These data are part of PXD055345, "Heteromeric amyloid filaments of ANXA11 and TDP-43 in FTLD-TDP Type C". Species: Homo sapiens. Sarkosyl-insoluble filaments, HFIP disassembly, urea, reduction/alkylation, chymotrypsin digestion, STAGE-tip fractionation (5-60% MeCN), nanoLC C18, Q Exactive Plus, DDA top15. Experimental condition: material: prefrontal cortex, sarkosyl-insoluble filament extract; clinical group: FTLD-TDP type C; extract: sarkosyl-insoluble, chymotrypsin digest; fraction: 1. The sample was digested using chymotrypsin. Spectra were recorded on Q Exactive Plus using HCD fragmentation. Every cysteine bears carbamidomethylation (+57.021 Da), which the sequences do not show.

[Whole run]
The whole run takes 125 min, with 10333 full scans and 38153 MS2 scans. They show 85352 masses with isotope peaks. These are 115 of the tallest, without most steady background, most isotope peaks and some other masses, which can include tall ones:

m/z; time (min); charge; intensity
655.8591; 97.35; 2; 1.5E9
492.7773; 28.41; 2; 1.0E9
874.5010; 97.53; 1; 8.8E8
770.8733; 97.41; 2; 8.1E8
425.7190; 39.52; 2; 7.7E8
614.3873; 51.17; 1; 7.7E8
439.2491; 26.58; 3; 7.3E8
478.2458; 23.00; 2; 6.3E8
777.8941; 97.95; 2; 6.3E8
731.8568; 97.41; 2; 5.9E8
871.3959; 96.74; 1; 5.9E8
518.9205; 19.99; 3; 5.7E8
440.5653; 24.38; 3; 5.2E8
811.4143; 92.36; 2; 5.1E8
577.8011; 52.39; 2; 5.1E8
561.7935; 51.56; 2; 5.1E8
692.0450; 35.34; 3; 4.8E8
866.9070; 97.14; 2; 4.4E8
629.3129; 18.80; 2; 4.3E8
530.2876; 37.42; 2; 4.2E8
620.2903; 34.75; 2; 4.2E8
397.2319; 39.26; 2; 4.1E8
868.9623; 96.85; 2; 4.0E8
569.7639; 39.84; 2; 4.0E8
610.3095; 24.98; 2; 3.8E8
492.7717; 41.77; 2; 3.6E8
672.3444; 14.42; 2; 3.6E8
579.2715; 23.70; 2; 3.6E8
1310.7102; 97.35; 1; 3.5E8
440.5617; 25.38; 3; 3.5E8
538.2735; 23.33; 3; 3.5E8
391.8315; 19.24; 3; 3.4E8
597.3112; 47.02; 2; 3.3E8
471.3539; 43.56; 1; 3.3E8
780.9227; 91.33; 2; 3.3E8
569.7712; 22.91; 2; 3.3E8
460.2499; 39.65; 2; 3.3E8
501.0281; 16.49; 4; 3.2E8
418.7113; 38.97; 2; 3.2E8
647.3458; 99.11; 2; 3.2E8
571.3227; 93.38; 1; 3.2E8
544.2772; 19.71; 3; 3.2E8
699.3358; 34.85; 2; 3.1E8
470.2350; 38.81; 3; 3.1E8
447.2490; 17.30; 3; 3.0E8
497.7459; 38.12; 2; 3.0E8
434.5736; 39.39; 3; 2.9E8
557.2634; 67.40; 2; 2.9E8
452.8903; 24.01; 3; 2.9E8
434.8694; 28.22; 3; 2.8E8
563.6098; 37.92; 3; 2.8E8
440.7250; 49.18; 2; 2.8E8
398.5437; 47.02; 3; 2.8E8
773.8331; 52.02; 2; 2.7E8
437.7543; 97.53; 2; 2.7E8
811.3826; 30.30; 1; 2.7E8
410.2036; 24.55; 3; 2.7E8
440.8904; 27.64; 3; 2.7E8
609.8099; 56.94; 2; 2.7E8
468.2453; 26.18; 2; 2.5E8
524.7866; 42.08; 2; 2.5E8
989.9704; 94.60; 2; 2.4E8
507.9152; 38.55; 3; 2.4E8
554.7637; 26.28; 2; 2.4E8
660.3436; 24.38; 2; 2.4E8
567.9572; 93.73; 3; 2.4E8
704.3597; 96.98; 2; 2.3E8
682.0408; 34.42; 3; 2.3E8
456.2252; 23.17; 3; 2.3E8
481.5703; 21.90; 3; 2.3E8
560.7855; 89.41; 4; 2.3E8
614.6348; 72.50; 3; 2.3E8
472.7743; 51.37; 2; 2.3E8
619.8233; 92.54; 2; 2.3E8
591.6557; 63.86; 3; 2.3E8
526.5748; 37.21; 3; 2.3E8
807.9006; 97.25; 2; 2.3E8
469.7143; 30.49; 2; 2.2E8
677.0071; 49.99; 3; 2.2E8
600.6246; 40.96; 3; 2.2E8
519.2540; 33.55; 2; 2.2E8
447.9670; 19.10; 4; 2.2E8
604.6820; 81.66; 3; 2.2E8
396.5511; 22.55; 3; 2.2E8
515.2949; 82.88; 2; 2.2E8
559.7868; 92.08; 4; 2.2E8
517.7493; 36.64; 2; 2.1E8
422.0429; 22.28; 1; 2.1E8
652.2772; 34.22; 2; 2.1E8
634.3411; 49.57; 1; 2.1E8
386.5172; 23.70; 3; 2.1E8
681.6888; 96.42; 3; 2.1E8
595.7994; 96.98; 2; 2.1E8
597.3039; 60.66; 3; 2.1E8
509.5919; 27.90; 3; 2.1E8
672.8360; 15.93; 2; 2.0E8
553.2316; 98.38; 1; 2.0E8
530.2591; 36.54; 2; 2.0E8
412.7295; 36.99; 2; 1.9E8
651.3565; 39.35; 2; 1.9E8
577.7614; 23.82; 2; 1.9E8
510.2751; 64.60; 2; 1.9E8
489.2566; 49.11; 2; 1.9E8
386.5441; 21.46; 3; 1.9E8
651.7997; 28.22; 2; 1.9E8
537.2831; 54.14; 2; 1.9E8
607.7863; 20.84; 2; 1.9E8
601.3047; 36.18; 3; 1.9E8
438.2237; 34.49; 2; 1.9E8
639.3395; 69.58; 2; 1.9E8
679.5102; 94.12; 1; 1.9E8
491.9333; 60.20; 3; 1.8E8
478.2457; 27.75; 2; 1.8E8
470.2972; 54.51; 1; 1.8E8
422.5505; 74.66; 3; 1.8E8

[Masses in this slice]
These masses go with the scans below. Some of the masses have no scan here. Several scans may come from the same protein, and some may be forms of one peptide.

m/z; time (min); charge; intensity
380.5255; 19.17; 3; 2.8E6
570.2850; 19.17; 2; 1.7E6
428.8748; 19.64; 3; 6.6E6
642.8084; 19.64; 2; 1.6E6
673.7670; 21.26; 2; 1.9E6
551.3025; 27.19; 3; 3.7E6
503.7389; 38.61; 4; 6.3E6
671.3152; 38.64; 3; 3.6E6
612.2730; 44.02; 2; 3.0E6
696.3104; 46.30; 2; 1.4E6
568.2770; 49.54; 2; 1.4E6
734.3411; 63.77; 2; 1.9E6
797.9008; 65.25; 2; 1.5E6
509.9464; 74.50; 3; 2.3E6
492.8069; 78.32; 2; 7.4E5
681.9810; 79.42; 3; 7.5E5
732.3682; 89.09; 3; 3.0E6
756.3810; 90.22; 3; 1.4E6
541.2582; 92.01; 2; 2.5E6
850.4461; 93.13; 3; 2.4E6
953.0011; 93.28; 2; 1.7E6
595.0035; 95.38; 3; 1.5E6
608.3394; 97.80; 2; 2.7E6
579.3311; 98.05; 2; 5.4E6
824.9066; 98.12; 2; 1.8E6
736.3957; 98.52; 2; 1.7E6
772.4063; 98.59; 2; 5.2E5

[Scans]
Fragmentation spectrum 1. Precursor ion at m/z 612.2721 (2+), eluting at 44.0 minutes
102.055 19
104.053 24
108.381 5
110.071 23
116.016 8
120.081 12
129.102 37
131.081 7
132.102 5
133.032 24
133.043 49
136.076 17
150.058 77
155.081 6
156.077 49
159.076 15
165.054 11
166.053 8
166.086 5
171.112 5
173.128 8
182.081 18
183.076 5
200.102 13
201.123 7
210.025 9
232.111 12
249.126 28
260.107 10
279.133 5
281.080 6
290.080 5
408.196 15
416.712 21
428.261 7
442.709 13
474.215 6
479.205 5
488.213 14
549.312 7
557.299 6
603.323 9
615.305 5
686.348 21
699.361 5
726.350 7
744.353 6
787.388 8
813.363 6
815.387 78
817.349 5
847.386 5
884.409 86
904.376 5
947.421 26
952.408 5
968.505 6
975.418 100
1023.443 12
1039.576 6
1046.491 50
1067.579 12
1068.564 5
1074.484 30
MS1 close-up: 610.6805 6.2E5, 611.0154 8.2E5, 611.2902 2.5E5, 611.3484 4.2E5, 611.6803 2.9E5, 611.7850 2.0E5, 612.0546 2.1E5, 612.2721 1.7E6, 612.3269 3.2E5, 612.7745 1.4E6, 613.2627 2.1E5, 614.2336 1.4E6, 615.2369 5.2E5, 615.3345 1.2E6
Peak labels: 102.055 (imm E) | 104.053 (imm M) | 131.081 (a2) | 133.043 (imm C(cam)) | 150.058 (y1) | 159.076 (b2) | 249.126 (y2) | 408.196 (b7++) | 428.261 (b4) | 479.205 (b8-H2O++) | 488.213 (b8++) | 557.299 (b5) | 686.348 (b6) | 787.388 (a7) | 815.387 (b7) | 947.421 (a8) | 975.418 (b8) | 1046.491 (a9) | 1074.484 (b9)
Interpretation: ASLREEECVM, probability 99%
Source protein: Protein-tyrosine kinase 2-beta (PTK2B, Q14289)

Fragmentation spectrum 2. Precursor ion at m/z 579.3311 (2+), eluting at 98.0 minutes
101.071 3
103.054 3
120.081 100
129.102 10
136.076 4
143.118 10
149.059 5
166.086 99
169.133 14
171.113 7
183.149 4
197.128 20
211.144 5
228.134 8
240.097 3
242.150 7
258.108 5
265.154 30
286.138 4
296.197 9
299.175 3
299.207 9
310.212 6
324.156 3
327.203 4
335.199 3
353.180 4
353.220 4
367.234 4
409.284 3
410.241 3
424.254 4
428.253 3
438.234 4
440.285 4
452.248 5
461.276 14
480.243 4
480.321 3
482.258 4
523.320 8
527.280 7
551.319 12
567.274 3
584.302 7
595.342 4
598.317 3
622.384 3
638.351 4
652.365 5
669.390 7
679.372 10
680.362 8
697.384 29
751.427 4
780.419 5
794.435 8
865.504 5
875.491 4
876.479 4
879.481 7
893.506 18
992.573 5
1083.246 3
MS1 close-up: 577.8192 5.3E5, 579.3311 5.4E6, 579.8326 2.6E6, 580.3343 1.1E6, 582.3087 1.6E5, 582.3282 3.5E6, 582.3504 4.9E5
Peak labels: 101.071 (imm Q) | 120.081 (imm F) | 143.118 (a2) | 166.086 (y1) | 169.133 (int. PV-CO) | 171.113 (b2) | 183.149 (int. LP-CO) | 197.128 (int. PV) | 211.144 (int. LP) | 228.134 (b3) | 240.097 (int. EQ-H2O) | 242.150 (int. QL) | 258.108 (int. EQ) | 265.154 (y2) | 286.138 (int. GVE) | 296.197 (int. PVV) | 299.207 (a4) | 310.212 (int. LPV) | 327.203 (b4) | 438.234 (b5-H2O) | 461.276 (y4) | 567.274 (b6-NH3) | 584.302 (b6) | 669.390 (a7) | 679.372 (b7-H2O) | 680.362 (b7-NH3) | 697.384 (b7) | 794.435 (b8) | 875.491 (b9-H2O) | 876.479 (b9-NH3) | 893.506 (b9) | 992.573 (b10)
Interpretation: GLGVEQLPVVF, probability 99%
Source protein: Fatty acid synthase (FASN, P49327)

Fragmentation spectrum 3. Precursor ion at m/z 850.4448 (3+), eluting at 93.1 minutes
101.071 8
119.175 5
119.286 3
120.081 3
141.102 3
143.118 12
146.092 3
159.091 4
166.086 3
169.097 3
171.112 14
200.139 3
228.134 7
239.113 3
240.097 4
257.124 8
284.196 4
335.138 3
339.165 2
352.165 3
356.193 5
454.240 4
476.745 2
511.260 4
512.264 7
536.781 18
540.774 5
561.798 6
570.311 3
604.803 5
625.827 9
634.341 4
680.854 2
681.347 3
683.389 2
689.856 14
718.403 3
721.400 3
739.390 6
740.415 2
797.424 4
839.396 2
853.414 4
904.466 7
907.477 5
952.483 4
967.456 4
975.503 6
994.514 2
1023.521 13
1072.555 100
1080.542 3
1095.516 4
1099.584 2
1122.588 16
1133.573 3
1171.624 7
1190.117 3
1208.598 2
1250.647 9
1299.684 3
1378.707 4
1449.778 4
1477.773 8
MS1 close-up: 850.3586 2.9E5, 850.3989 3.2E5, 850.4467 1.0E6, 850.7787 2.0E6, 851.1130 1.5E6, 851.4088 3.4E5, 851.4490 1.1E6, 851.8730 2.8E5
Peak labels: 101.071 (imm Q) | 120.081 (imm F) | 141.102 (int. PA-CO) | 143.118 (a2) | 159.091 (imm W) | 166.086 (y1) | 169.097 (int. PA) | 171.112 (b2) | 200.139 (int. VQ-CO) | 228.134 (int. VQ) | 257.124 (int. QQ) | 284.196 (b3) | 352.165 (y2) | 356.193 (int. VQQ) | 511.260 (int. PAGER) | 512.264 (b11++) | 536.781 (y9++) | 561.798 (b12++) | 625.827 (b13++) | 680.854 (b14-H2O++) | 681.347 (b14-NH3++) | 683.389 (b7) | 689.856 (b14++) | 718.403 (y5) | 739.390 (b15++) | 797.424 (b9) | 904.466 (y7) | 975.503 (y8) | 994.514 (b20++) | 1023.521 (b11) | 1072.555 (y9) | 1099.584 (b22++) | 1122.588 (b12) | 1133.573 (y21++) | 1171.624 (y10) | 1190.117 (y22++) | 1250.647 (b13) | 1299.684 (y11) | 1378.707 (b14) | 1449.778 (a15) | 1477.773 (b15)
Interpretation: AVLGGERGGPEVQQVPAGERPLWF, probability 99%
Source protein: Fatty acid synthase (FASN, P49327)

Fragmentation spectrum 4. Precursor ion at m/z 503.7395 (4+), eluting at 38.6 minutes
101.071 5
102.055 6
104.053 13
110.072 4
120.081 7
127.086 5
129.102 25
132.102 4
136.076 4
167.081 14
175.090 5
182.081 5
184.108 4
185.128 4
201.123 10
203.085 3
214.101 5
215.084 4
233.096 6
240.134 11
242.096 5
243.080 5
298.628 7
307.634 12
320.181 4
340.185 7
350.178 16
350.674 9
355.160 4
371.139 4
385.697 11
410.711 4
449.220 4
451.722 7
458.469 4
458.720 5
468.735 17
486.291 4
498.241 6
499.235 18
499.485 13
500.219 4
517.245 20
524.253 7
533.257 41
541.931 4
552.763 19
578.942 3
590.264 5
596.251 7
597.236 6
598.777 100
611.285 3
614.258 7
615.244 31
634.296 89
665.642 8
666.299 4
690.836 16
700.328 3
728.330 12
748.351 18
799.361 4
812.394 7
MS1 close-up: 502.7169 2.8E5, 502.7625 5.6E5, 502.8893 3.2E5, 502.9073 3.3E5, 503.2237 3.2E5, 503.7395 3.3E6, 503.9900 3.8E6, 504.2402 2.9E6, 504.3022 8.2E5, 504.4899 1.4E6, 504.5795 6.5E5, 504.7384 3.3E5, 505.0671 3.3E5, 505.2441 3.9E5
Peak labels: 101.071 (a1) | 102.055 (imm E) | 104.053 (imm M) | 136.076 (imm Y) | 175.090 (int. AM-CO) | 182.081 (y1) | 185.128 (int. IA) | 203.085 (int. AM) | 242.096 (b2-H2O) | 243.080 (b2-NH3) | 307.634 (b5-H2O++) | 340.185 (y5++) | 371.139 (b3-H2O) | 468.735 (y7++) | 499.235 (y12+++) | 499.485 (prec-NH3++++) | 500.219 (b4-NH3) | 517.245 (b4) | 524.253 (y8-H2O++) | 533.257 (y8++) | 541.931 (y13+++) | 590.264 (y9-NH3++) | 598.777 (y9++) | 614.258 (b5-H2O) | 615.244 (b5-NH3) | 634.296 (y10++) | 690.836 (y11++) | 728.330 (b6-NH3) | 748.351 (y12++) | 799.361 (b7-NH3) | 812.394 (y13++)
Interpretation: QMEKDIAMEQERNARY, probability 99%
Source protein: Protein-tyrosine kinase 2-beta (PTK2B, Q14289)

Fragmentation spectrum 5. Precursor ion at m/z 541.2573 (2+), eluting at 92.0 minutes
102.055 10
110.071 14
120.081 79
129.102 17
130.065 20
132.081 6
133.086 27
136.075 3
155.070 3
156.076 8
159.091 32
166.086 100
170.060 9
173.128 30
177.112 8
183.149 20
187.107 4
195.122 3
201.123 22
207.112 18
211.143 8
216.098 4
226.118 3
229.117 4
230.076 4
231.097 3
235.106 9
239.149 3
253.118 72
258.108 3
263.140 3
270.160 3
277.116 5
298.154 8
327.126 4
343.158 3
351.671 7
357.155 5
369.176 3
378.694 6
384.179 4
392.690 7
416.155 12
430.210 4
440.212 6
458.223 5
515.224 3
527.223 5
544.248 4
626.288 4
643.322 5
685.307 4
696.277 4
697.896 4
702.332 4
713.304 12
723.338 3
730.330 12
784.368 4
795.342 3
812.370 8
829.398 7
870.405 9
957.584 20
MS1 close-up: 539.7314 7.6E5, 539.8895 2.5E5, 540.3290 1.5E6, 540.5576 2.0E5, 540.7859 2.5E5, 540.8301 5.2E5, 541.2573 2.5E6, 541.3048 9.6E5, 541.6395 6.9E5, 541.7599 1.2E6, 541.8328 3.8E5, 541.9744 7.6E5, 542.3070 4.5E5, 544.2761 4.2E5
Peak labels: 120.081 (imm F) | 159.091 (imm W) | 166.086 (y1) | 187.107 (int. VS) | 230.076 (int. DN) | 235.106 (y2-H2O) | 253.118 (y2) | 298.154 (b2-NH3) | 357.155 (b5-NH3++) | 416.155 (int. DNW) | 430.210 (b3) | 515.224 (int. DNWV) | 527.223 (b4-NH3) | 544.248 (b4) | 702.332 (a5) | 713.304 (b5-NH3) | 730.330 (b5) | 812.370 (b6-NH3) | 829.398 (b6)
Interpretation: WKDNWVSF, probability 99%
Source protein: Fatty acid synthase (FASN, P49327)

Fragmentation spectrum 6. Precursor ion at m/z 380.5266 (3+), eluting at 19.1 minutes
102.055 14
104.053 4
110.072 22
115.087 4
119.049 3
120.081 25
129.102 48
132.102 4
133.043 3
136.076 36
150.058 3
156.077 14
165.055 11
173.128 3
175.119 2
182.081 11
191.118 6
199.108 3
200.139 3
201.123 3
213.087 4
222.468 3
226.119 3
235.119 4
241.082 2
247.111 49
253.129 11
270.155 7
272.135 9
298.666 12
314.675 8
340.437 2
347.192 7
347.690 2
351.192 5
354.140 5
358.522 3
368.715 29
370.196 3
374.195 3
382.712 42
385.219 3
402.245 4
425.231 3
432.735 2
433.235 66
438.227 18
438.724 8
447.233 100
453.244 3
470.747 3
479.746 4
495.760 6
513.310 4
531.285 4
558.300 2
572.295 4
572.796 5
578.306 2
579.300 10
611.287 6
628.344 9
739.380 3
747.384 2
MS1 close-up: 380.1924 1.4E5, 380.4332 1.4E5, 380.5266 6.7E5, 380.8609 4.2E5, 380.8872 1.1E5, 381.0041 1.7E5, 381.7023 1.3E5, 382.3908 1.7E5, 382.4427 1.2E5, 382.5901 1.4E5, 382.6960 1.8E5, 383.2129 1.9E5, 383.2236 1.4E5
Peak labels: 102.055 (imm E) | 104.053 (imm M) | 150.058 (y1) | 226.119 (int. GPA) | 247.111 (y2) | 270.155 (b4++) | 298.666 (b5++) | 347.192 (b6++) | 374.195 (b7-NH3++) | 382.712 (b7++) | 438.227 (b8-H2O++) | 438.724 (b8-NH3++) | 447.233 (b8++) | 495.760 (b9++) | 579.300 (b5-NH3) | 747.384 (b7-NH3)
Interpretation: RRPEGPAEPM, probability 99%
Source protein: Protein-tyrosine kinase 2-beta (PTK2B, Q14289)

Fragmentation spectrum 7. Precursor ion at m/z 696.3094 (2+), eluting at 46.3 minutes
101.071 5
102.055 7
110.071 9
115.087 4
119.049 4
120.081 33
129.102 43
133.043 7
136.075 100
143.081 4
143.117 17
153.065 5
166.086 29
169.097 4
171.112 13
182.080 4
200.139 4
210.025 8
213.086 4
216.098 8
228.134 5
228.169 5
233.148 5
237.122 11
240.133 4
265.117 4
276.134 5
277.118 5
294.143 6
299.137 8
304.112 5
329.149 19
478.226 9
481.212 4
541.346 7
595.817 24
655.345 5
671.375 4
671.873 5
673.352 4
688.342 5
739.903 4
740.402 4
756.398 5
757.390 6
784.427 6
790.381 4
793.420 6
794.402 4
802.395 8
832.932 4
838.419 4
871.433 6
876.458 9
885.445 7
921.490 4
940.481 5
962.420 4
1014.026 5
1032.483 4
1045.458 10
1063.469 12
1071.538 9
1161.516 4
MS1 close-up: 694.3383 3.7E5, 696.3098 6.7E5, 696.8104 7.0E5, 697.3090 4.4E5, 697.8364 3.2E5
Peak labels: 101.071 (imm Q) | 102.055 (imm E) | 120.081 (imm F) | 133.043 (imm C(cam)) | 136.075 (imm Y) | 166.086 (y1) | 228.169 (b2) | 329.149 (y2) | 655.345 (b6-H2O) | 673.352 (b6) | 802.395 (b7) | 962.420 (b8) | 1045.458 (b9-H2O) | 1063.469 (b9)
Interpretation: VKSQETECTYF, probability 99%
Source protein: Malate dehydrogenase, mitochondrial (MDH2, P40926)

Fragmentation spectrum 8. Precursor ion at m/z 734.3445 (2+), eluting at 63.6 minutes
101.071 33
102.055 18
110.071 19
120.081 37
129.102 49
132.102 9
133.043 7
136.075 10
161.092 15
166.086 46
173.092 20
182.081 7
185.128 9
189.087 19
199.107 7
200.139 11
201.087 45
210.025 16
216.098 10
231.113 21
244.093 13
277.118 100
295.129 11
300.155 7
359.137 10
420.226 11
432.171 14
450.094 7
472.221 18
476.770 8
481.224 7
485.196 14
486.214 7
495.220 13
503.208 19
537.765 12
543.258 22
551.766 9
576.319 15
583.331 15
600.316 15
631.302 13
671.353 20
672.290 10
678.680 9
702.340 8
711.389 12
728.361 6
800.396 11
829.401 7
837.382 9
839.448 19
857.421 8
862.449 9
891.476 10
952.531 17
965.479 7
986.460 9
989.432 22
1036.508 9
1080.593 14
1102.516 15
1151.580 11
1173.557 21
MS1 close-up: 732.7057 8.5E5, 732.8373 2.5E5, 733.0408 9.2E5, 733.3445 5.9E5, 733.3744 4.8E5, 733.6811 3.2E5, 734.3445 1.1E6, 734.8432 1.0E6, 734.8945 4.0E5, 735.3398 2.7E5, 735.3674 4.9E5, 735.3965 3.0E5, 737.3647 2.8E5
Peak labels: 101.071 (imm Q) | 102.055 (imm E) | 120.081 (imm F) | 133.043 (imm C(cam)) | 161.092 (a2) | 166.086 (y1) | 173.092 (int. AE-CO) | 185.128 (int. LA) | 189.087 (b2) | 199.107 (int. PT) | 200.139 (int. AK) | 201.087 (int. AE) | 216.098 (int. SQ) | 244.093 (int. QD) | 277.118 (y2-H2O) | 295.129 (y2) | 359.137 (int. PTC) | 432.171 (b4) | 472.221 (int. PTCL) | 485.196 (b5-H2O) | 486.214 (b9-H2O++) | 495.220 (b9++) | 503.208 (b5) | 543.258 (int. PTCLA) | 551.766 (b10++) | 631.302 (b6) | 728.361 (b7) | 829.401 (b8) | 837.382 (y7) | 965.479 (y8) | 989.432 (b9) | 1036.508 (y9) | 1102.516 (b10) | 1173.557 (b11)
Interpretation: TSQDAKPTCLAEF, probability 99%
Source protein: Protein-tyrosine kinase 2-beta (PTK2B, Q14289)

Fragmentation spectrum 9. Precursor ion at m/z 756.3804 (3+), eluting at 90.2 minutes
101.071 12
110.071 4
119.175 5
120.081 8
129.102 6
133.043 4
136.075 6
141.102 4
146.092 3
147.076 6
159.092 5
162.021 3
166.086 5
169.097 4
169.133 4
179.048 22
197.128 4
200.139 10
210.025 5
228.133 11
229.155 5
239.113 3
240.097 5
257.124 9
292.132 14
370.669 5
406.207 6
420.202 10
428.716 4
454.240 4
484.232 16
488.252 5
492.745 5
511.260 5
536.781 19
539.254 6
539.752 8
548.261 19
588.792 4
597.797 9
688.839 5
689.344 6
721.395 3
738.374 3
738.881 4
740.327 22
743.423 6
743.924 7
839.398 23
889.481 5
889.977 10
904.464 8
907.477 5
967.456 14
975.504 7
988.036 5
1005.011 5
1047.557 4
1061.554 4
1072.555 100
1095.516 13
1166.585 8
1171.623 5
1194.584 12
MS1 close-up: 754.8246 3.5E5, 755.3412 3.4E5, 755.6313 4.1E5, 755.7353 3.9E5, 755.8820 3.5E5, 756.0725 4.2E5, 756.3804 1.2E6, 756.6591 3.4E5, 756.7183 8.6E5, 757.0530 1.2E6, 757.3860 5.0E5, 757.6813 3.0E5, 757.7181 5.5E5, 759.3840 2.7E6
Peak labels: 101.071 (imm Q) | 120.081 (imm F) | 141.102 (int. PA-CO) | 159.092 (imm W) | 166.086 (y1) | 169.097 (int. PA) | 169.133 (int. VP-CO) | 197.128 (int. VP) | 200.139 (int. VQ-CO) | 228.133 (int. VQ) | 257.124 (int. QQ) | 370.669 (b8++) | 420.202 (b9++) | 484.232 (b10++) | 488.252 (y8++) | 511.260 (int. PAGER) | 536.781 (y9++) | 539.254 (b11-H2O++) | 539.752 (b11-NH3++) | 548.261 (b11++) | 588.792 (b12-H2O++) | 597.797 (b12++) | 740.327 (b8) | 839.398 (b9) | 904.464 (y7) | 967.456 (b10) | 975.504 (y8) | 1072.555 (y9) | 1095.516 (b11) | 1166.585 (a12) | 1171.623 (y10) | 1194.584 (b12)
Interpretation: GGERGGPEVQQVPAGERPLWF as its M+1 isotope, probability 90%
Source protein: Fatty acid synthase (FASN, P49327)

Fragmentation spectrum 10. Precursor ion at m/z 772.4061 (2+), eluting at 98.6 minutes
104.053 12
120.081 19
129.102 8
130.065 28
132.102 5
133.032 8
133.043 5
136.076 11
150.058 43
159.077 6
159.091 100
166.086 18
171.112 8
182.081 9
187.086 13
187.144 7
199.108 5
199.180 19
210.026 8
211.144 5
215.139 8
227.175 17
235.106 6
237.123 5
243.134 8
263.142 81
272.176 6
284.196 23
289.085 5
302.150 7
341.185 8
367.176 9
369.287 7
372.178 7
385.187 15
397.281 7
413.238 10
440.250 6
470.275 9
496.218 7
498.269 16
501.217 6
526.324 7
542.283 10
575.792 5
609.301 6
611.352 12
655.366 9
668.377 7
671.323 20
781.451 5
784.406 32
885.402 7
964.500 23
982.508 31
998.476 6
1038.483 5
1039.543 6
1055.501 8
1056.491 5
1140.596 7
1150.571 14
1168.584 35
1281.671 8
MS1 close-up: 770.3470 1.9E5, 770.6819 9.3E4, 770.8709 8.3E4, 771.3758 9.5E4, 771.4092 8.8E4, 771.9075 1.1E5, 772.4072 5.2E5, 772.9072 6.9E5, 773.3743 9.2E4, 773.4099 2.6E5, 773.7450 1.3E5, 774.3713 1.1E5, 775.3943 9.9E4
Peak labels: 104.053 (imm M) | 150.058 (y1) | 159.091 (imm W) | 171.112 (b2) | 199.108 (int. PT) | 199.180 (int. II-CO) | 215.139 (int. IE-CO) | 227.175 (int. II) | 243.134 (int. IE) | 263.142 (y2) | 284.196 (b3) | 367.176 (int. PTW-H2O) | 369.287 (a4) | 372.178 (int. IEE) | 385.187 (int. PTW) | 397.281 (b4) | 413.238 (int. GIIE) | 498.269 (int. PTWI) | 501.217 (int. IEEE) | 526.324 (b5) | 611.352 (int. PTWII) | 655.366 (b6) | 784.406 (b7) | 964.500 (b9-H2O) | 982.508 (b9) | 1140.596 (a10) | 1150.571 (b10-H2O) | 1168.584 (b10) | 1281.671 (b11)
Interpretation: IGIIEEEPTWIIM, probability 99%
Source protein: Protein-tyrosine kinase 2-beta (PTK2B, Q14289)

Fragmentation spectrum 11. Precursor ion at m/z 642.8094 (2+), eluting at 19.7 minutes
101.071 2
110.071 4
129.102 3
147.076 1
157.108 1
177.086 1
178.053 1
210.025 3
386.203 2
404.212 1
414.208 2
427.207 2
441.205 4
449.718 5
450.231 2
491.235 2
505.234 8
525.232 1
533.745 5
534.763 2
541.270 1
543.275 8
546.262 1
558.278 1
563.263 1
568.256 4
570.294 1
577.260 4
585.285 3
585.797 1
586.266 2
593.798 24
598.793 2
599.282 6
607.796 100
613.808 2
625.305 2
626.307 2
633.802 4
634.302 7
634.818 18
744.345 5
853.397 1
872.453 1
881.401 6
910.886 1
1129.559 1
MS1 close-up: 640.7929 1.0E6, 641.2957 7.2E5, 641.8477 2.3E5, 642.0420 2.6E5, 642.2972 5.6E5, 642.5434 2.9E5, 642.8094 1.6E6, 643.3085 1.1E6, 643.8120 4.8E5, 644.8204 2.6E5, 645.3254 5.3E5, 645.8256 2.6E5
Peak labels: 101.071 (imm Q) | 110.071 (imm H) | 386.203 (y4-H2O) | 404.212 (y4) | 441.205 (b7++) | 505.234 (b8++) | 525.232 (b9-NH3++) | 533.745 (b9++) | 541.270 (y5) | 558.278 (b4) | 568.256 (b10-H2O++) | 577.260 (b10++) | 633.802 (prec-H2O++) | 744.345 (b6) | 881.401 (b7)
Interpretation: CRLQGEHQGSL, probability 99%
Source protein: Protein-tyrosine kinase 2-beta (PTK2B, Q14289)

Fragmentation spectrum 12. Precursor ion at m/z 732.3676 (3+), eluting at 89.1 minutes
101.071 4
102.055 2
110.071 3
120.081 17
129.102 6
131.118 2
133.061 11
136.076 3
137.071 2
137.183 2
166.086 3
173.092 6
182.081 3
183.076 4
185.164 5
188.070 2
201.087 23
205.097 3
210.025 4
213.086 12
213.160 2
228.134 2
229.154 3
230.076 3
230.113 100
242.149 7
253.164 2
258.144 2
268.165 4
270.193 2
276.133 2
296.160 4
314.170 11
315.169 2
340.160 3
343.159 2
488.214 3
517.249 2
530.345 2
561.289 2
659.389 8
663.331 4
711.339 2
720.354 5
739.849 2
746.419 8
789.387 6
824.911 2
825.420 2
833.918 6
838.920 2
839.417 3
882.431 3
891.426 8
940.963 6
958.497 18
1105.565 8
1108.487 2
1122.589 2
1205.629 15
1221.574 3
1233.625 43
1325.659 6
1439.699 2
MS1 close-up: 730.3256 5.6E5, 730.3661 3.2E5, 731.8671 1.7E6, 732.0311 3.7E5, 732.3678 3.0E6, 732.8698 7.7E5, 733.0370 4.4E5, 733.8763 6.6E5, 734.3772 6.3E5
Peak labels: 102.055 (a1) | 110.071 (imm H) | 173.092 (a2) | 183.076 (b2-H2O) | 201.087 (b2) | 205.097 (y1) | 228.134 (int. GGI) | 230.076 (int. DGG) | 258.144 (int. TGV) | 296.160 (b3-H2O) | 314.170 (b3) | 340.160 (int. THT) | 343.159 (int. DGGI) | 663.331 (y12++) | 720.354 (y13++) | 824.911 (y16-H2O++) | 825.420 (y16-H2O++ 13C) | 833.918 (y16++) | 882.431 (y17-H2O++) | 891.426 (y17++) | 940.963 (y18++) | 1325.659 (y12) | 1439.699 (y13)
Interpretation: EAIVDGGINPDSLRGTHTGVW as its M+1 isotope, probability 90%
Source protein: Fatty acid synthase (FASN, P49327)

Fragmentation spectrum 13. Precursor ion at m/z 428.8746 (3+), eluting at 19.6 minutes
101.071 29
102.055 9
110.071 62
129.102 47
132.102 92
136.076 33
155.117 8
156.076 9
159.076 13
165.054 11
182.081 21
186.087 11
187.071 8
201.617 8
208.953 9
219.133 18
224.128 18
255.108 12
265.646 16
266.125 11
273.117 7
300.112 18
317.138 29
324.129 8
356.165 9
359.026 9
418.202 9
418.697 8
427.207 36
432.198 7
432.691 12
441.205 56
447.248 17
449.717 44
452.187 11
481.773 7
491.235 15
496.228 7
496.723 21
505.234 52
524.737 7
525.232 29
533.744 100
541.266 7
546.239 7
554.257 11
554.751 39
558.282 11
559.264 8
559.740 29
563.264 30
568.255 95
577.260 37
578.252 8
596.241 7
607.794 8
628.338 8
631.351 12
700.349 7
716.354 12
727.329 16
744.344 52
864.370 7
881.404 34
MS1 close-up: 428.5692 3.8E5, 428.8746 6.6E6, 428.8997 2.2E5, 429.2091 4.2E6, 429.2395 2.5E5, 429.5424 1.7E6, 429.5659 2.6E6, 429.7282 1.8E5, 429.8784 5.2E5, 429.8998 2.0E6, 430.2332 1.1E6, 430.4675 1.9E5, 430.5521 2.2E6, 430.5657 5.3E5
Same neutral mass as scan 11, in a different charge state and at about the same time. The peaks in common include that scan's b4, b6, b7, b7++, b8++, b9++, b10++ and y5.
Peak labels: 101.071 (imm Q) | 102.055 (imm E) | 110.071 (imm H) | 132.102 (y1) | 159.076 (int. GE-CO) | 186.087 (int. QG) | 187.071 (int. GE) | 219.133 (y2) | 255.108 (int. QGS-H2O) | 266.125 (int. HQ) | 273.117 (int. QGS) | 300.112 (b2-NH3) | 317.138 (b2) | 324.129 (int. GEH) | 432.198 (b7-H2O++) | 432.691 (b7-NH3++) | 441.205 (b7++) | 452.187 (int. QGEH) | 496.228 (b8-H2O++) | 496.723 (b8-NH3++) | 505.234 (b8++) | 524.737 (b9-H2O++) | 525.232 (b9-NH3++) | 533.744 (b9++) | 541.266 (y5) | 558.282 (b4) | 568.255 (b10-H2O++) | 577.260 (b10++) | 716.354 (a6) | 727.329 (y7) | 744.344 (b6) | 864.370 (b7-NH3) | 881.404 (b7)
Interpretation: CRLQGEHQGSL, probability 99%
Source protein: Protein-tyrosine kinase 2-beta (PTK2B, Q14289)

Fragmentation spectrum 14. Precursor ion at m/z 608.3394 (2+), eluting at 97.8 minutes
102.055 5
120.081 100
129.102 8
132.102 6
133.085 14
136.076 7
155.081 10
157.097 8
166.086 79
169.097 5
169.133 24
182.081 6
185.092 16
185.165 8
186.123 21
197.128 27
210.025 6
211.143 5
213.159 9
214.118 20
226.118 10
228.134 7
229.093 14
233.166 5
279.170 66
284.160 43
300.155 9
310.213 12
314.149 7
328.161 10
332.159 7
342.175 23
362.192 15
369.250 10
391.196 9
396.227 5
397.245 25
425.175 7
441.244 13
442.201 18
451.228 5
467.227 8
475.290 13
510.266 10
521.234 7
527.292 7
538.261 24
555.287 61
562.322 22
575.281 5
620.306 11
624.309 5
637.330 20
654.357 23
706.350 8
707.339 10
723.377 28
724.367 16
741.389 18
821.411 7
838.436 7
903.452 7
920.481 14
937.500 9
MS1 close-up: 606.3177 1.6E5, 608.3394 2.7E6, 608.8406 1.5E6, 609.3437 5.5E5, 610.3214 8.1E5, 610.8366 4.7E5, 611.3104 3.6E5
Peak labels: 120.081 (imm F) | 157.097 (int. SP-CO) | 166.086 (y1) | 169.133 (int. PV-CO) | 185.092 (int. SP) | 185.165 (int. LV-CO) | 186.123 (a2) | 197.128 (int. PV) | 213.159 (int. LV) | 214.118 (b2) | 228.134 (int. NL) | 229.093 (int. NN) | 279.170 (y2) | 284.160 (int. VSP) | 310.213 (int. PVL) | 328.161 (b3) | 342.175 (int. NNL) | 397.245 (int. LVSP) | 425.175 (b4-NH3) | 441.244 (int. VNNL) | 442.201 (b4) | 475.290 (y4) | 527.292 (a5) | 538.261 (b5-NH3) | 555.287 (b5) | 562.322 (y5) | 637.330 (b6-NH3) | 654.357 (b6) | 723.377 (b7-H2O) | 724.367 (b7-NH3) | 741.389 (b7) | 821.411 (b8-NH3) | 838.436 (b8) | 920.481 (b9-NH3) | 937.500 (b9)
Interpretation: NVNNLVSPVLF, probability 99%
Source protein: Fatty acid synthase (FASN, P49327)

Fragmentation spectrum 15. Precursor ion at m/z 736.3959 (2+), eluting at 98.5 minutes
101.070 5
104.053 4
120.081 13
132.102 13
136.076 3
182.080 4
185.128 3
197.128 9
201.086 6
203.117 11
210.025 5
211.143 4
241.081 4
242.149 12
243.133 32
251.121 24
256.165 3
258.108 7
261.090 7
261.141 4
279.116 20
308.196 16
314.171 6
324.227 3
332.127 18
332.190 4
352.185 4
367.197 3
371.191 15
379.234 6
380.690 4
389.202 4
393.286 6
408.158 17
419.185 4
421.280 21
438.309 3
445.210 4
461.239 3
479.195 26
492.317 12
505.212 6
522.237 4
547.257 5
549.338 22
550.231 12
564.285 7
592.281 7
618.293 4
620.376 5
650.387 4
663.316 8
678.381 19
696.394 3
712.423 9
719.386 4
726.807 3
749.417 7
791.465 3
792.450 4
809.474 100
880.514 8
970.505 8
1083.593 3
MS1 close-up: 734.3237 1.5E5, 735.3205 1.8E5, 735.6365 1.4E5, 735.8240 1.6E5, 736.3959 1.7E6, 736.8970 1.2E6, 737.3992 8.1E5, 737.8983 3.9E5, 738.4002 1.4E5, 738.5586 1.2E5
Peak labels: 101.070 (imm Q) | 104.053 (imm M) | 120.081 (imm F) | 132.102 (y1) | 185.128 (int. AI) | 201.086 (int. EA) | 211.143 (int. PL) | 242.149 (int. LQ) | 243.133 (y2-H2O) | 251.121 (a2) | 256.165 (int. AIA) | 258.108 (int. QE) | 261.090 (int. ME) | 261.141 (y2) | 279.116 (b2) | 308.196 (int. PPL) | 314.171 (int. EAI) | 324.227 (int. PLL) | 332.127 (int. MEA) | 371.191 (y3-H2O) | 379.234 (int. IAPP) | 389.202 (y3) | 408.158 (b3) | 421.280 (int. PPLL) | 445.210 (int. MEAI) | 479.195 (b4) | 549.338 (int. PPLLQ) | 564.285 (a5) | 592.281 (b5) | 663.316 (b6) | 678.381 (int. PPLLQE) | 712.423 (y6) | 791.465 (y7-H2O) | 792.450 (y7-NH3) | 809.474 (y7) | 880.514 (y8) | 970.505 (b9) | 1083.593 (b10)
Interpretation: FMEAIAPPLLQEL, probability 99%
Source protein: Fatty acid synthase (FASN, P49327)

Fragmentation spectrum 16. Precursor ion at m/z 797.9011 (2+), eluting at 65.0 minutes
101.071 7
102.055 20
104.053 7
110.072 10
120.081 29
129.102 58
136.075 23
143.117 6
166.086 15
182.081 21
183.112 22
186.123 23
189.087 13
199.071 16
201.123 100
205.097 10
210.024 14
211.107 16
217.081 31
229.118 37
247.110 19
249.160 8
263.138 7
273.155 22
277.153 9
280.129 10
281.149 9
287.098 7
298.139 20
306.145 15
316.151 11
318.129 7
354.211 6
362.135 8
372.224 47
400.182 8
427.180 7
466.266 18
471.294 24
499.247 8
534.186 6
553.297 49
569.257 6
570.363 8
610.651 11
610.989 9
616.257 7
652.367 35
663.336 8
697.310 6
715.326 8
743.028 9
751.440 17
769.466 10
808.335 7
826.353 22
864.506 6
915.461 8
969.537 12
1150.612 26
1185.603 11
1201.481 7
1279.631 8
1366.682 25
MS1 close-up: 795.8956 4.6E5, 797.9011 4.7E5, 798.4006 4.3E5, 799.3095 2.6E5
Peak labels: 102.055 (a1) | 136.075 (imm Y) | 182.081 (y1) | 186.123 (int. GK) | 189.087 (int. SE-CO) | 199.071 (int. SE-H2O) | 201.123 (a2) | 211.107 (b2-H2O) | 217.081 (int. SE) | 229.118 (b2) | 263.138 (y2-H2O) | 273.155 (int. SGK) | 281.149 (y2) | 287.098 (int. N[Deamidated]GN) | 298.139 (b3-H2O) | 316.151 (b3) | 372.224 (int. VSGK) | 400.182 (int. N[Deamidated]GNL) | 427.180 (b4-H2O) | 466.266 (y4) | 553.297 (y5) | 652.367 (y6) | 751.440 (y7) | 826.353 (b8-H2O) | 864.506 (y8) | 1150.612 (y11) | 1366.682 (y13)
Interpretation: EVSEN[Deamidated]GNLVVSGKVY, probability 65%; EVSENGN[Deamidated]LVVSGKVY, probability 35%
Same sequence; the site is what is uncertain.
Source protein: Fatty acid synthase (FASN, P49327)

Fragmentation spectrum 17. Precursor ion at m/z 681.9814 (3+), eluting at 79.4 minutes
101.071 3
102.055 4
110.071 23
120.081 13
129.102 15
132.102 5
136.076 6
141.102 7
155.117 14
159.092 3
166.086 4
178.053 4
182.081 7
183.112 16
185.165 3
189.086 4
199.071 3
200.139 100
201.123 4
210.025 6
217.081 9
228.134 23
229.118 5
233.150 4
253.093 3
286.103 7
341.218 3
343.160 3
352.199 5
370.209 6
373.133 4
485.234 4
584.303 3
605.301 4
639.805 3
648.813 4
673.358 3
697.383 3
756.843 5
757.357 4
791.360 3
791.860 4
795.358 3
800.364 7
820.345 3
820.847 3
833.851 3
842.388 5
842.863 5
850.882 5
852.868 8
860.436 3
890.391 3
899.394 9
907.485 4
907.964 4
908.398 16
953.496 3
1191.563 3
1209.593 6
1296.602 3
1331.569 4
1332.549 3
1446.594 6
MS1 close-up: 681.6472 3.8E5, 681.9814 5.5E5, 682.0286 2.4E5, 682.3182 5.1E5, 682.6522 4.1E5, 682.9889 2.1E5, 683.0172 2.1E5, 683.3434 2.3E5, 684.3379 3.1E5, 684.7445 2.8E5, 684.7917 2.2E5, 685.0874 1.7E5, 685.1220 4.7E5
Peak labels: 102.055 (imm E) | 110.071 (imm H) | 132.102 (y1) | 136.076 (imm Y) | 189.086 (int. TS) | 199.071 (int. DT-H2O) | 200.139 (a2) | 201.123 (int. ID-CO) | 217.081 (int. DT) | 228.134 (b2) | 229.118 (int. ID) | 233.150 (y2) | 253.093 (int. DH) | 343.160 (b3) | 352.199 (y3-H2O) | 370.209 (y3) | 485.234 (y4) | 584.303 (y5) | 605.301 (y10++) | 639.805 (y11-H2O++) | 648.813 (y11++) | 697.383 (y6) | 756.843 (y13++) | 791.360 (y14-H2O++) | 791.860 (y14-H2O++ 13C) | 800.364 (y14++) | 850.882 (y15++) | 860.436 (y7) | 899.394 (y16-H2O++) | 908.398 (y16++) | 1191.563 (y10-H2O) | 1209.593 (y10) | 1296.602 (y11)
Interpretation: NIDTSSESPDHYLVDHTL as its M+1 isotope, probability 99%
Source protein: Fatty acid synthase (FASN, P49327)

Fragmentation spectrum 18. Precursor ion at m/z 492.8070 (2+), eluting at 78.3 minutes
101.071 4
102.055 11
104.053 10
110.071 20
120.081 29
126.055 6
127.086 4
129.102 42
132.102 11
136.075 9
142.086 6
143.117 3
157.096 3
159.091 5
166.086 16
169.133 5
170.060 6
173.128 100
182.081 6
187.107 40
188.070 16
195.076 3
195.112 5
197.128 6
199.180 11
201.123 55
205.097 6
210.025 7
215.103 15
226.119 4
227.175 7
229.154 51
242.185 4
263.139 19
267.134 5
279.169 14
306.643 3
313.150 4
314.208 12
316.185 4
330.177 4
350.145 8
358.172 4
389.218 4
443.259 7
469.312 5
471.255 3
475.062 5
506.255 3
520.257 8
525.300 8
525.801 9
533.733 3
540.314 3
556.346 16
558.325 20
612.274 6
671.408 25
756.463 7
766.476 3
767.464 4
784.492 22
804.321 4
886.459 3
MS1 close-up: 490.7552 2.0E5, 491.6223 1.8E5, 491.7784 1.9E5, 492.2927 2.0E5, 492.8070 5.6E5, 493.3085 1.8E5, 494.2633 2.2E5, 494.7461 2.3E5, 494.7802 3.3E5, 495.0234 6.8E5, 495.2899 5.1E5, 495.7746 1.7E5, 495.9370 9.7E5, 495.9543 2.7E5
Peak labels: 132.102 (y1) | 173.128 (a2) | 199.180 (int. LL-CO) | 201.123 (b2) | 227.175 (int. LL) | 229.154 (y2) | 242.185 (int. LK) | 314.208 (b3) | 316.185 (y3) | 330.177 (int. KNS) | 443.259 (int. LKNS) | 469.312 (int. LLKN) | 540.314 (y5-H2O) | 558.325 (y5) | 671.408 (y6) | 756.463 (b7) | 766.476 (y7-H2O) | 767.464 (y7-NH3) | 784.492 (y7)
Interpretation: SLLLKNSPL, probability 99%
Source protein: Malate dehydrogenase, mitochondrial (MDH2, P40926)

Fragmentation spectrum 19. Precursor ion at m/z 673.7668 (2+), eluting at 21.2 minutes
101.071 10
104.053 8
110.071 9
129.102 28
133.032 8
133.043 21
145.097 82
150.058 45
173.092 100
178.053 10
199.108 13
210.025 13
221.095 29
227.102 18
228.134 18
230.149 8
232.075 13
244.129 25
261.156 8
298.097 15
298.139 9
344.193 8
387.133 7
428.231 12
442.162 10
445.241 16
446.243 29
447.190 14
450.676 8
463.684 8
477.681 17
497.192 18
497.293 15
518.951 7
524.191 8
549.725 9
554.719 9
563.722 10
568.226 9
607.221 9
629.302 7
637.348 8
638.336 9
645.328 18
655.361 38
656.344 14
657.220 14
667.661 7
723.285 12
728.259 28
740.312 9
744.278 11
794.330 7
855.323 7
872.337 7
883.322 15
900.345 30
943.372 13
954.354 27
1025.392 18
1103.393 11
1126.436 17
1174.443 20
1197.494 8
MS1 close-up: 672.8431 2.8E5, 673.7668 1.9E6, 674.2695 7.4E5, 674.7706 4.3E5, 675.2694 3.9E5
Peak labels: 101.071 (imm Q) | 104.053 (imm M) | 110.071 (imm H) | 133.043 (imm C(cam)) | 145.097 (a2) | 150.058 (y1) | 173.092 (b2) | 199.108 (int. PE-CO) | 221.095 (y2) | 227.102 (int. PE) | 232.075 (int. AC) | 244.129 (b3) | 298.097 (int. HC) | 298.139 (int. PEA) | 387.133 (int. CPE) | 442.162 (b8-NH3++) | 447.190 (y4) | 450.676 (b8++) | 497.192 (int. CAQH) | 524.191 (int. HCPE) | 554.719 (b10-H2O++) | 563.722 (b10++) | 607.221 (y5) | 723.285 (b7-NH3) | 740.312 (b7) | 744.278 (y6) | 872.337 (y7) | 883.322 (b8-NH3) | 900.345 (b8) | 943.372 (y8) | 1126.436 (b10) | 1174.443 (y10)
Interpretation: TAACAQHCPEAM, probability 99%
Source protein: Malate dehydrogenase, mitochondrial (MDH2, P40926)

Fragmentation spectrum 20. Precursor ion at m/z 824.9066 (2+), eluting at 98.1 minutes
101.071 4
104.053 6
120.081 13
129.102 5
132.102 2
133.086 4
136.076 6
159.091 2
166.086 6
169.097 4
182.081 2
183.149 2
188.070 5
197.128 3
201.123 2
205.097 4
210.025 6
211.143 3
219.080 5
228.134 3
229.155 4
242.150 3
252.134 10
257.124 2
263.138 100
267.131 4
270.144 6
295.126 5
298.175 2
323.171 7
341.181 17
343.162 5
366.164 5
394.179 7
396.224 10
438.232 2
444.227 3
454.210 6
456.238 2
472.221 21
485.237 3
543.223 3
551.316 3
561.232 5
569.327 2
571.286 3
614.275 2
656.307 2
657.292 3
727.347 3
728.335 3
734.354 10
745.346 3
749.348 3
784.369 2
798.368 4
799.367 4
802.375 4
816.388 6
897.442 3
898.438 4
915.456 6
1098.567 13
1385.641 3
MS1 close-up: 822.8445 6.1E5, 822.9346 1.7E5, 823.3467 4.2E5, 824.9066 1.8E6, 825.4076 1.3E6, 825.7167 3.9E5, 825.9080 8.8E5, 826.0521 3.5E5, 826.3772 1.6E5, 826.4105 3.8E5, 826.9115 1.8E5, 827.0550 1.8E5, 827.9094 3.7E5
Peak labels: 104.053 (imm M) | 120.081 (imm F) | 166.086 (y1) | 169.097 (int. PA) | 197.128 (int. VP) | 219.080 (b2) | 228.134 (int. LN) | 242.150 (int. AAV) | 252.134 (int. PAT-H2O) | 263.138 (y2) | 270.144 (int. PAT) | 341.181 (int. PATA) | 343.162 (int. LND) | 394.179 (y3) | 472.221 (int. PATAM) | 543.223 (b5-H2O) | 561.232 (b5) | 656.307 (b6-H2O) | 657.292 (b6-NH3) | 727.347 (b7-H2O) | 728.335 (b7-NH3) | 734.354 (y7) | 745.346 (b7) | 799.367 (b8-NH3) | 816.388 (b8) | 897.442 (b9-H2O) | 898.438 (b9-NH3) | 915.456 (b9)
Interpretation: SMLNDIAAVPATAMPF, probability 99%
Source protein: Fatty acid synthase (FASN, P49327)

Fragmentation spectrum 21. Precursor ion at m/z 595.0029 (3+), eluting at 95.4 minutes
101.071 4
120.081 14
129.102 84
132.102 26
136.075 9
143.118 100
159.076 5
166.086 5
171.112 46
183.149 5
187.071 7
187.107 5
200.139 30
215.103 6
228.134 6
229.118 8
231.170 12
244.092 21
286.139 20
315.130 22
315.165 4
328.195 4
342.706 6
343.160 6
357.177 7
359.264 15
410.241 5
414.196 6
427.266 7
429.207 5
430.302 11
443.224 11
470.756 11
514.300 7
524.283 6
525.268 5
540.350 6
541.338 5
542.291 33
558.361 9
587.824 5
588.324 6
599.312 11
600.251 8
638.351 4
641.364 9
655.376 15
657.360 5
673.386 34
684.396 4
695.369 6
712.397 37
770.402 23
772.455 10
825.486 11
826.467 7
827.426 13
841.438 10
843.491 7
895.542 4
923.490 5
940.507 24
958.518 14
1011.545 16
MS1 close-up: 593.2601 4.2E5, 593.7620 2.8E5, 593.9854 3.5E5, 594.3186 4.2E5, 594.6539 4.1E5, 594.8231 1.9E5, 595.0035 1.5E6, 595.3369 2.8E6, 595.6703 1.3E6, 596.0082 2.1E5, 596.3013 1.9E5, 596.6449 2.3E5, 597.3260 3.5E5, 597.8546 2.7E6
Peak labels: 101.071 (imm Q) | 132.102 (y1) | 143.118 (a2) | 159.076 (int. DA-CO) | 171.112 (b2) | 187.071 (int. DA) | 187.107 (int. VD-CO) | 200.139 (int. AK) | 215.103 (int. VD) | 228.134 (int. NL) | 229.118 (int. LD) | 231.170 (y2) | 244.092 (int. DQ) | 286.139 (b3) | 315.130 (int. DQA) | 315.165 (int. DAK) | 328.195 (y6-H2O++) | 343.160 (int. VDQ) | 357.177 (b4) | 359.264 (y3) | 414.196 (int. AVDQ) | 427.266 (int. AKNL) | 429.207 (int. DAKN) | 430.302 (y4) | 443.224 (int. DQAK) | 470.756 (b9++) | 541.338 (y5-NH3) | 558.361 (y5) | 599.312 (b6) | 655.376 (y6-H2O) | 673.386 (y6) | 695.369 (b7-NH3) | 712.397 (b7) | 772.455 (y7) | 825.486 (b8) | 843.491 (y8) | 940.507 (b9) | 958.518 (y9) | 1011.545 (b10)
Interpretation: AVDAKNLLDAVDQAKVL, probability 99%
Source protein: Protein-tyrosine kinase 2-beta (PTK2B, Q14289)

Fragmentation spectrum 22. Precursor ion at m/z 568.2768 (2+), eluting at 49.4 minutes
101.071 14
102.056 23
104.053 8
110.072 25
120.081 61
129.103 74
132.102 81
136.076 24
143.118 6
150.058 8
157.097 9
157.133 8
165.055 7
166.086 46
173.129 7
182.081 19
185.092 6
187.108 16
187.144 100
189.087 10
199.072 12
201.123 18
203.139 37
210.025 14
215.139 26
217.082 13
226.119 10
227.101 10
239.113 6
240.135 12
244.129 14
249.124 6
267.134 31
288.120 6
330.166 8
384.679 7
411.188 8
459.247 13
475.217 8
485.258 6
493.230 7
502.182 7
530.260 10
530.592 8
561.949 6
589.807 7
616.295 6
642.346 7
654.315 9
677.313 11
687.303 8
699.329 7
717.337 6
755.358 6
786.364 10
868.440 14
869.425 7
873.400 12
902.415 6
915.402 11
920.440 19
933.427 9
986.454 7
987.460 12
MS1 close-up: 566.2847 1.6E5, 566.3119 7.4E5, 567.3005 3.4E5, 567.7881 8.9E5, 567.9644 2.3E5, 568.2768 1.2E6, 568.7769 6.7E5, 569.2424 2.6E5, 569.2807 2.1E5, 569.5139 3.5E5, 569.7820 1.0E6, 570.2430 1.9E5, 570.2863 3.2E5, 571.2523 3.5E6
Peak labels: 102.056 (imm E) | 129.103 (a2) | 132.102 (y1) | 157.097 (b2) | 203.139 (y2) | 226.119 (int. GVS-H2O) | 244.129 (int. GVS) | 288.120 (int. SEA) | 616.295 (b7) | 699.329 (b8-H2O) | 717.337 (b8) | 786.364 (b9-H2O) | 915.402 (b10-H2O)
Interpretation: VGVSGSETSEAL, probability 90%
Source protein: Fatty acid synthase (FASN, P49327)

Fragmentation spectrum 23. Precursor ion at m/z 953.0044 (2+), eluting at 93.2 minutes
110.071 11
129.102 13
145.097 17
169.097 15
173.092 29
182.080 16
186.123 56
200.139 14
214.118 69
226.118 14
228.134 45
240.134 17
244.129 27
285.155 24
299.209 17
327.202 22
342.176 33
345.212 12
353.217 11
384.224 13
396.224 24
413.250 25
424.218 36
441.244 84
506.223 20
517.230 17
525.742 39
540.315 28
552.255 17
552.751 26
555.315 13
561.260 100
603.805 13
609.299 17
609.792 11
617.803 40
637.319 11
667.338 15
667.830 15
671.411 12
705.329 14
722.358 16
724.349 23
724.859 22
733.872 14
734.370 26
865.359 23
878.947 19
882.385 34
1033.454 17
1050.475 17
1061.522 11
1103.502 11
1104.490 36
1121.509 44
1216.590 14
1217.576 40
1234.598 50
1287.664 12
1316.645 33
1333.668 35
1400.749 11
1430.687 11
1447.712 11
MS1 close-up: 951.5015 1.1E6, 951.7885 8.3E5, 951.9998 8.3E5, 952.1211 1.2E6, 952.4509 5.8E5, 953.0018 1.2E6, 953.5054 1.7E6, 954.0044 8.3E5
Peak labels: 110.071 (imm H) | 169.097 (int. PA) | 186.123 (int. NV-CO) | 200.139 (int. IN-CO) | 214.118 (int. NV) | 228.134 (int. IN) | 240.134 (int. PAA) | 285.155 (int. GIN) | 327.202 (y3-H2O) | 342.176 (int. GGIN) | 345.212 (y3) | 353.217 (int. PAAI) | 384.224 (int. GINV) | 517.230 (b10-NH3++) | 525.742 (b10++) | 552.255 (b11-H2O++) | 552.751 (b11-NH3++) | 555.315 (y6-NH3) | 561.260 (b11++) | 617.803 (b12++) | 667.338 (b13++) | 671.411 (y7) | 705.329 (b7-NH3) | 722.358 (b7) | 865.359 (b8-NH3) | 878.947 (b18-NH3++) | 882.385 (b8) | 1033.454 (b10-NH3) | 1050.475 (b10) | 1103.502 (b11-H2O) | 1104.490 (b11-NH3) | 1121.509 (b11) | 1216.590 (b12-H2O) | 1217.576 (b12-NH3) | 1234.598 (b12) | 1316.645 (b13-NH3) | 1333.668 (b13) | 1430.687 (b15-NH3) | 1447.712 (b15)
Interpretation: QAIHSGQCPAAIVGGINVL, probability 90%
Source protein: Fatty acid synthase (FASN, P49327)

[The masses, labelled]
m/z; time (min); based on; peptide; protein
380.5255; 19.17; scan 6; RRPEGPAEPM; PTK2B
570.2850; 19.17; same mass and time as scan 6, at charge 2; RRPEGPAEPM; PTK2B
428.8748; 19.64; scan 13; CRLQGEHQGSL; PTK2B
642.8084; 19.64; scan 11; CRLQGEHQGSL; PTK2B
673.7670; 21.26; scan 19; TAACAQHCPEAM; MDH2
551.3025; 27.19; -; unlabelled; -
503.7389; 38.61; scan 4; QMEKDIAMEQERNARY; PTK2B
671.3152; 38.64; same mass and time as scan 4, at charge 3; QMEKDIAMEQERNARY; PTK2B
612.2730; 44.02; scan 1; ASLREEECVM; PTK2B
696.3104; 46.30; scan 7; VKSQETECTYF; MDH2
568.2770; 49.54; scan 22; VGVSGSETSEAL; FASN
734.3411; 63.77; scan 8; TSQDAKPTCLAEF; PTK2B
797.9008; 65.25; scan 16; EVSEN[Deamidated]GNLVVSGKVY (site uncertain); FASN
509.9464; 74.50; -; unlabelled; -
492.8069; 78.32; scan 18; SLLLKNSPL; MDH2
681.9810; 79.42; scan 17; NIDTSSESPDHYLVDHTL as its M+1 isotope; FASN
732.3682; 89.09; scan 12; EAIVDGGINPDSLRGTHTGVW as its M+1 isotope; FASN
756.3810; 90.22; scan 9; GGERGGPEVQQVPAGERPLWF as its M+1 isotope; FASN
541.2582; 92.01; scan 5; WKDNWVSF; FASN
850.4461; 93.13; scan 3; AVLGGERGGPEVQQVPAGERPLWF; FASN
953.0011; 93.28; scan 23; QAIHSGQCPAAIVGGINVL; FASN
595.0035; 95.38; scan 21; AVDAKNLLDAVDQAKVL; PTK2B
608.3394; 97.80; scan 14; NVNNLVSPVLF; FASN
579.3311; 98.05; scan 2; GLGVEQLPVVF; FASN
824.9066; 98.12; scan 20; SMLNDIAAVPATAMPF; FASN
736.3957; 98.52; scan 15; FMEAIAPPLLQEL; FASN
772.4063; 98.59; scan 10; IGIIEEEPTWIIM; PTK2B

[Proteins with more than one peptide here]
- Scans 1, 4, 6, 8, 10, 11, 13 and 21: 7 peptides of Protein-tyrosine kinase 2-beta (PTK2B, Q14289). These scans cover residues 17-26, 239-248, 290-302, 352-362, 490-502, 684-699 and 984-1000 of its 1009 residues.
- Scans 2, 3, 5, 9, 12, 14, 15, 16, 17, 20, 22 and 23: 12 peptides of Fatty acid synthase (FASN, P49327). These scans cover residues 88-120, 173-191, 452-467, 471-494, 686-698, 735-745, 863-880, 904-914, 945-959 and 1022-1029 of its 2511 residues.
- Scans 7, 18 and 19: 3 peptides of Malate dehydrogenase, mitochondrial (MDH2, P40926). These scans cover residues 41-49, 125-136 and 278-288 of its 338 residues.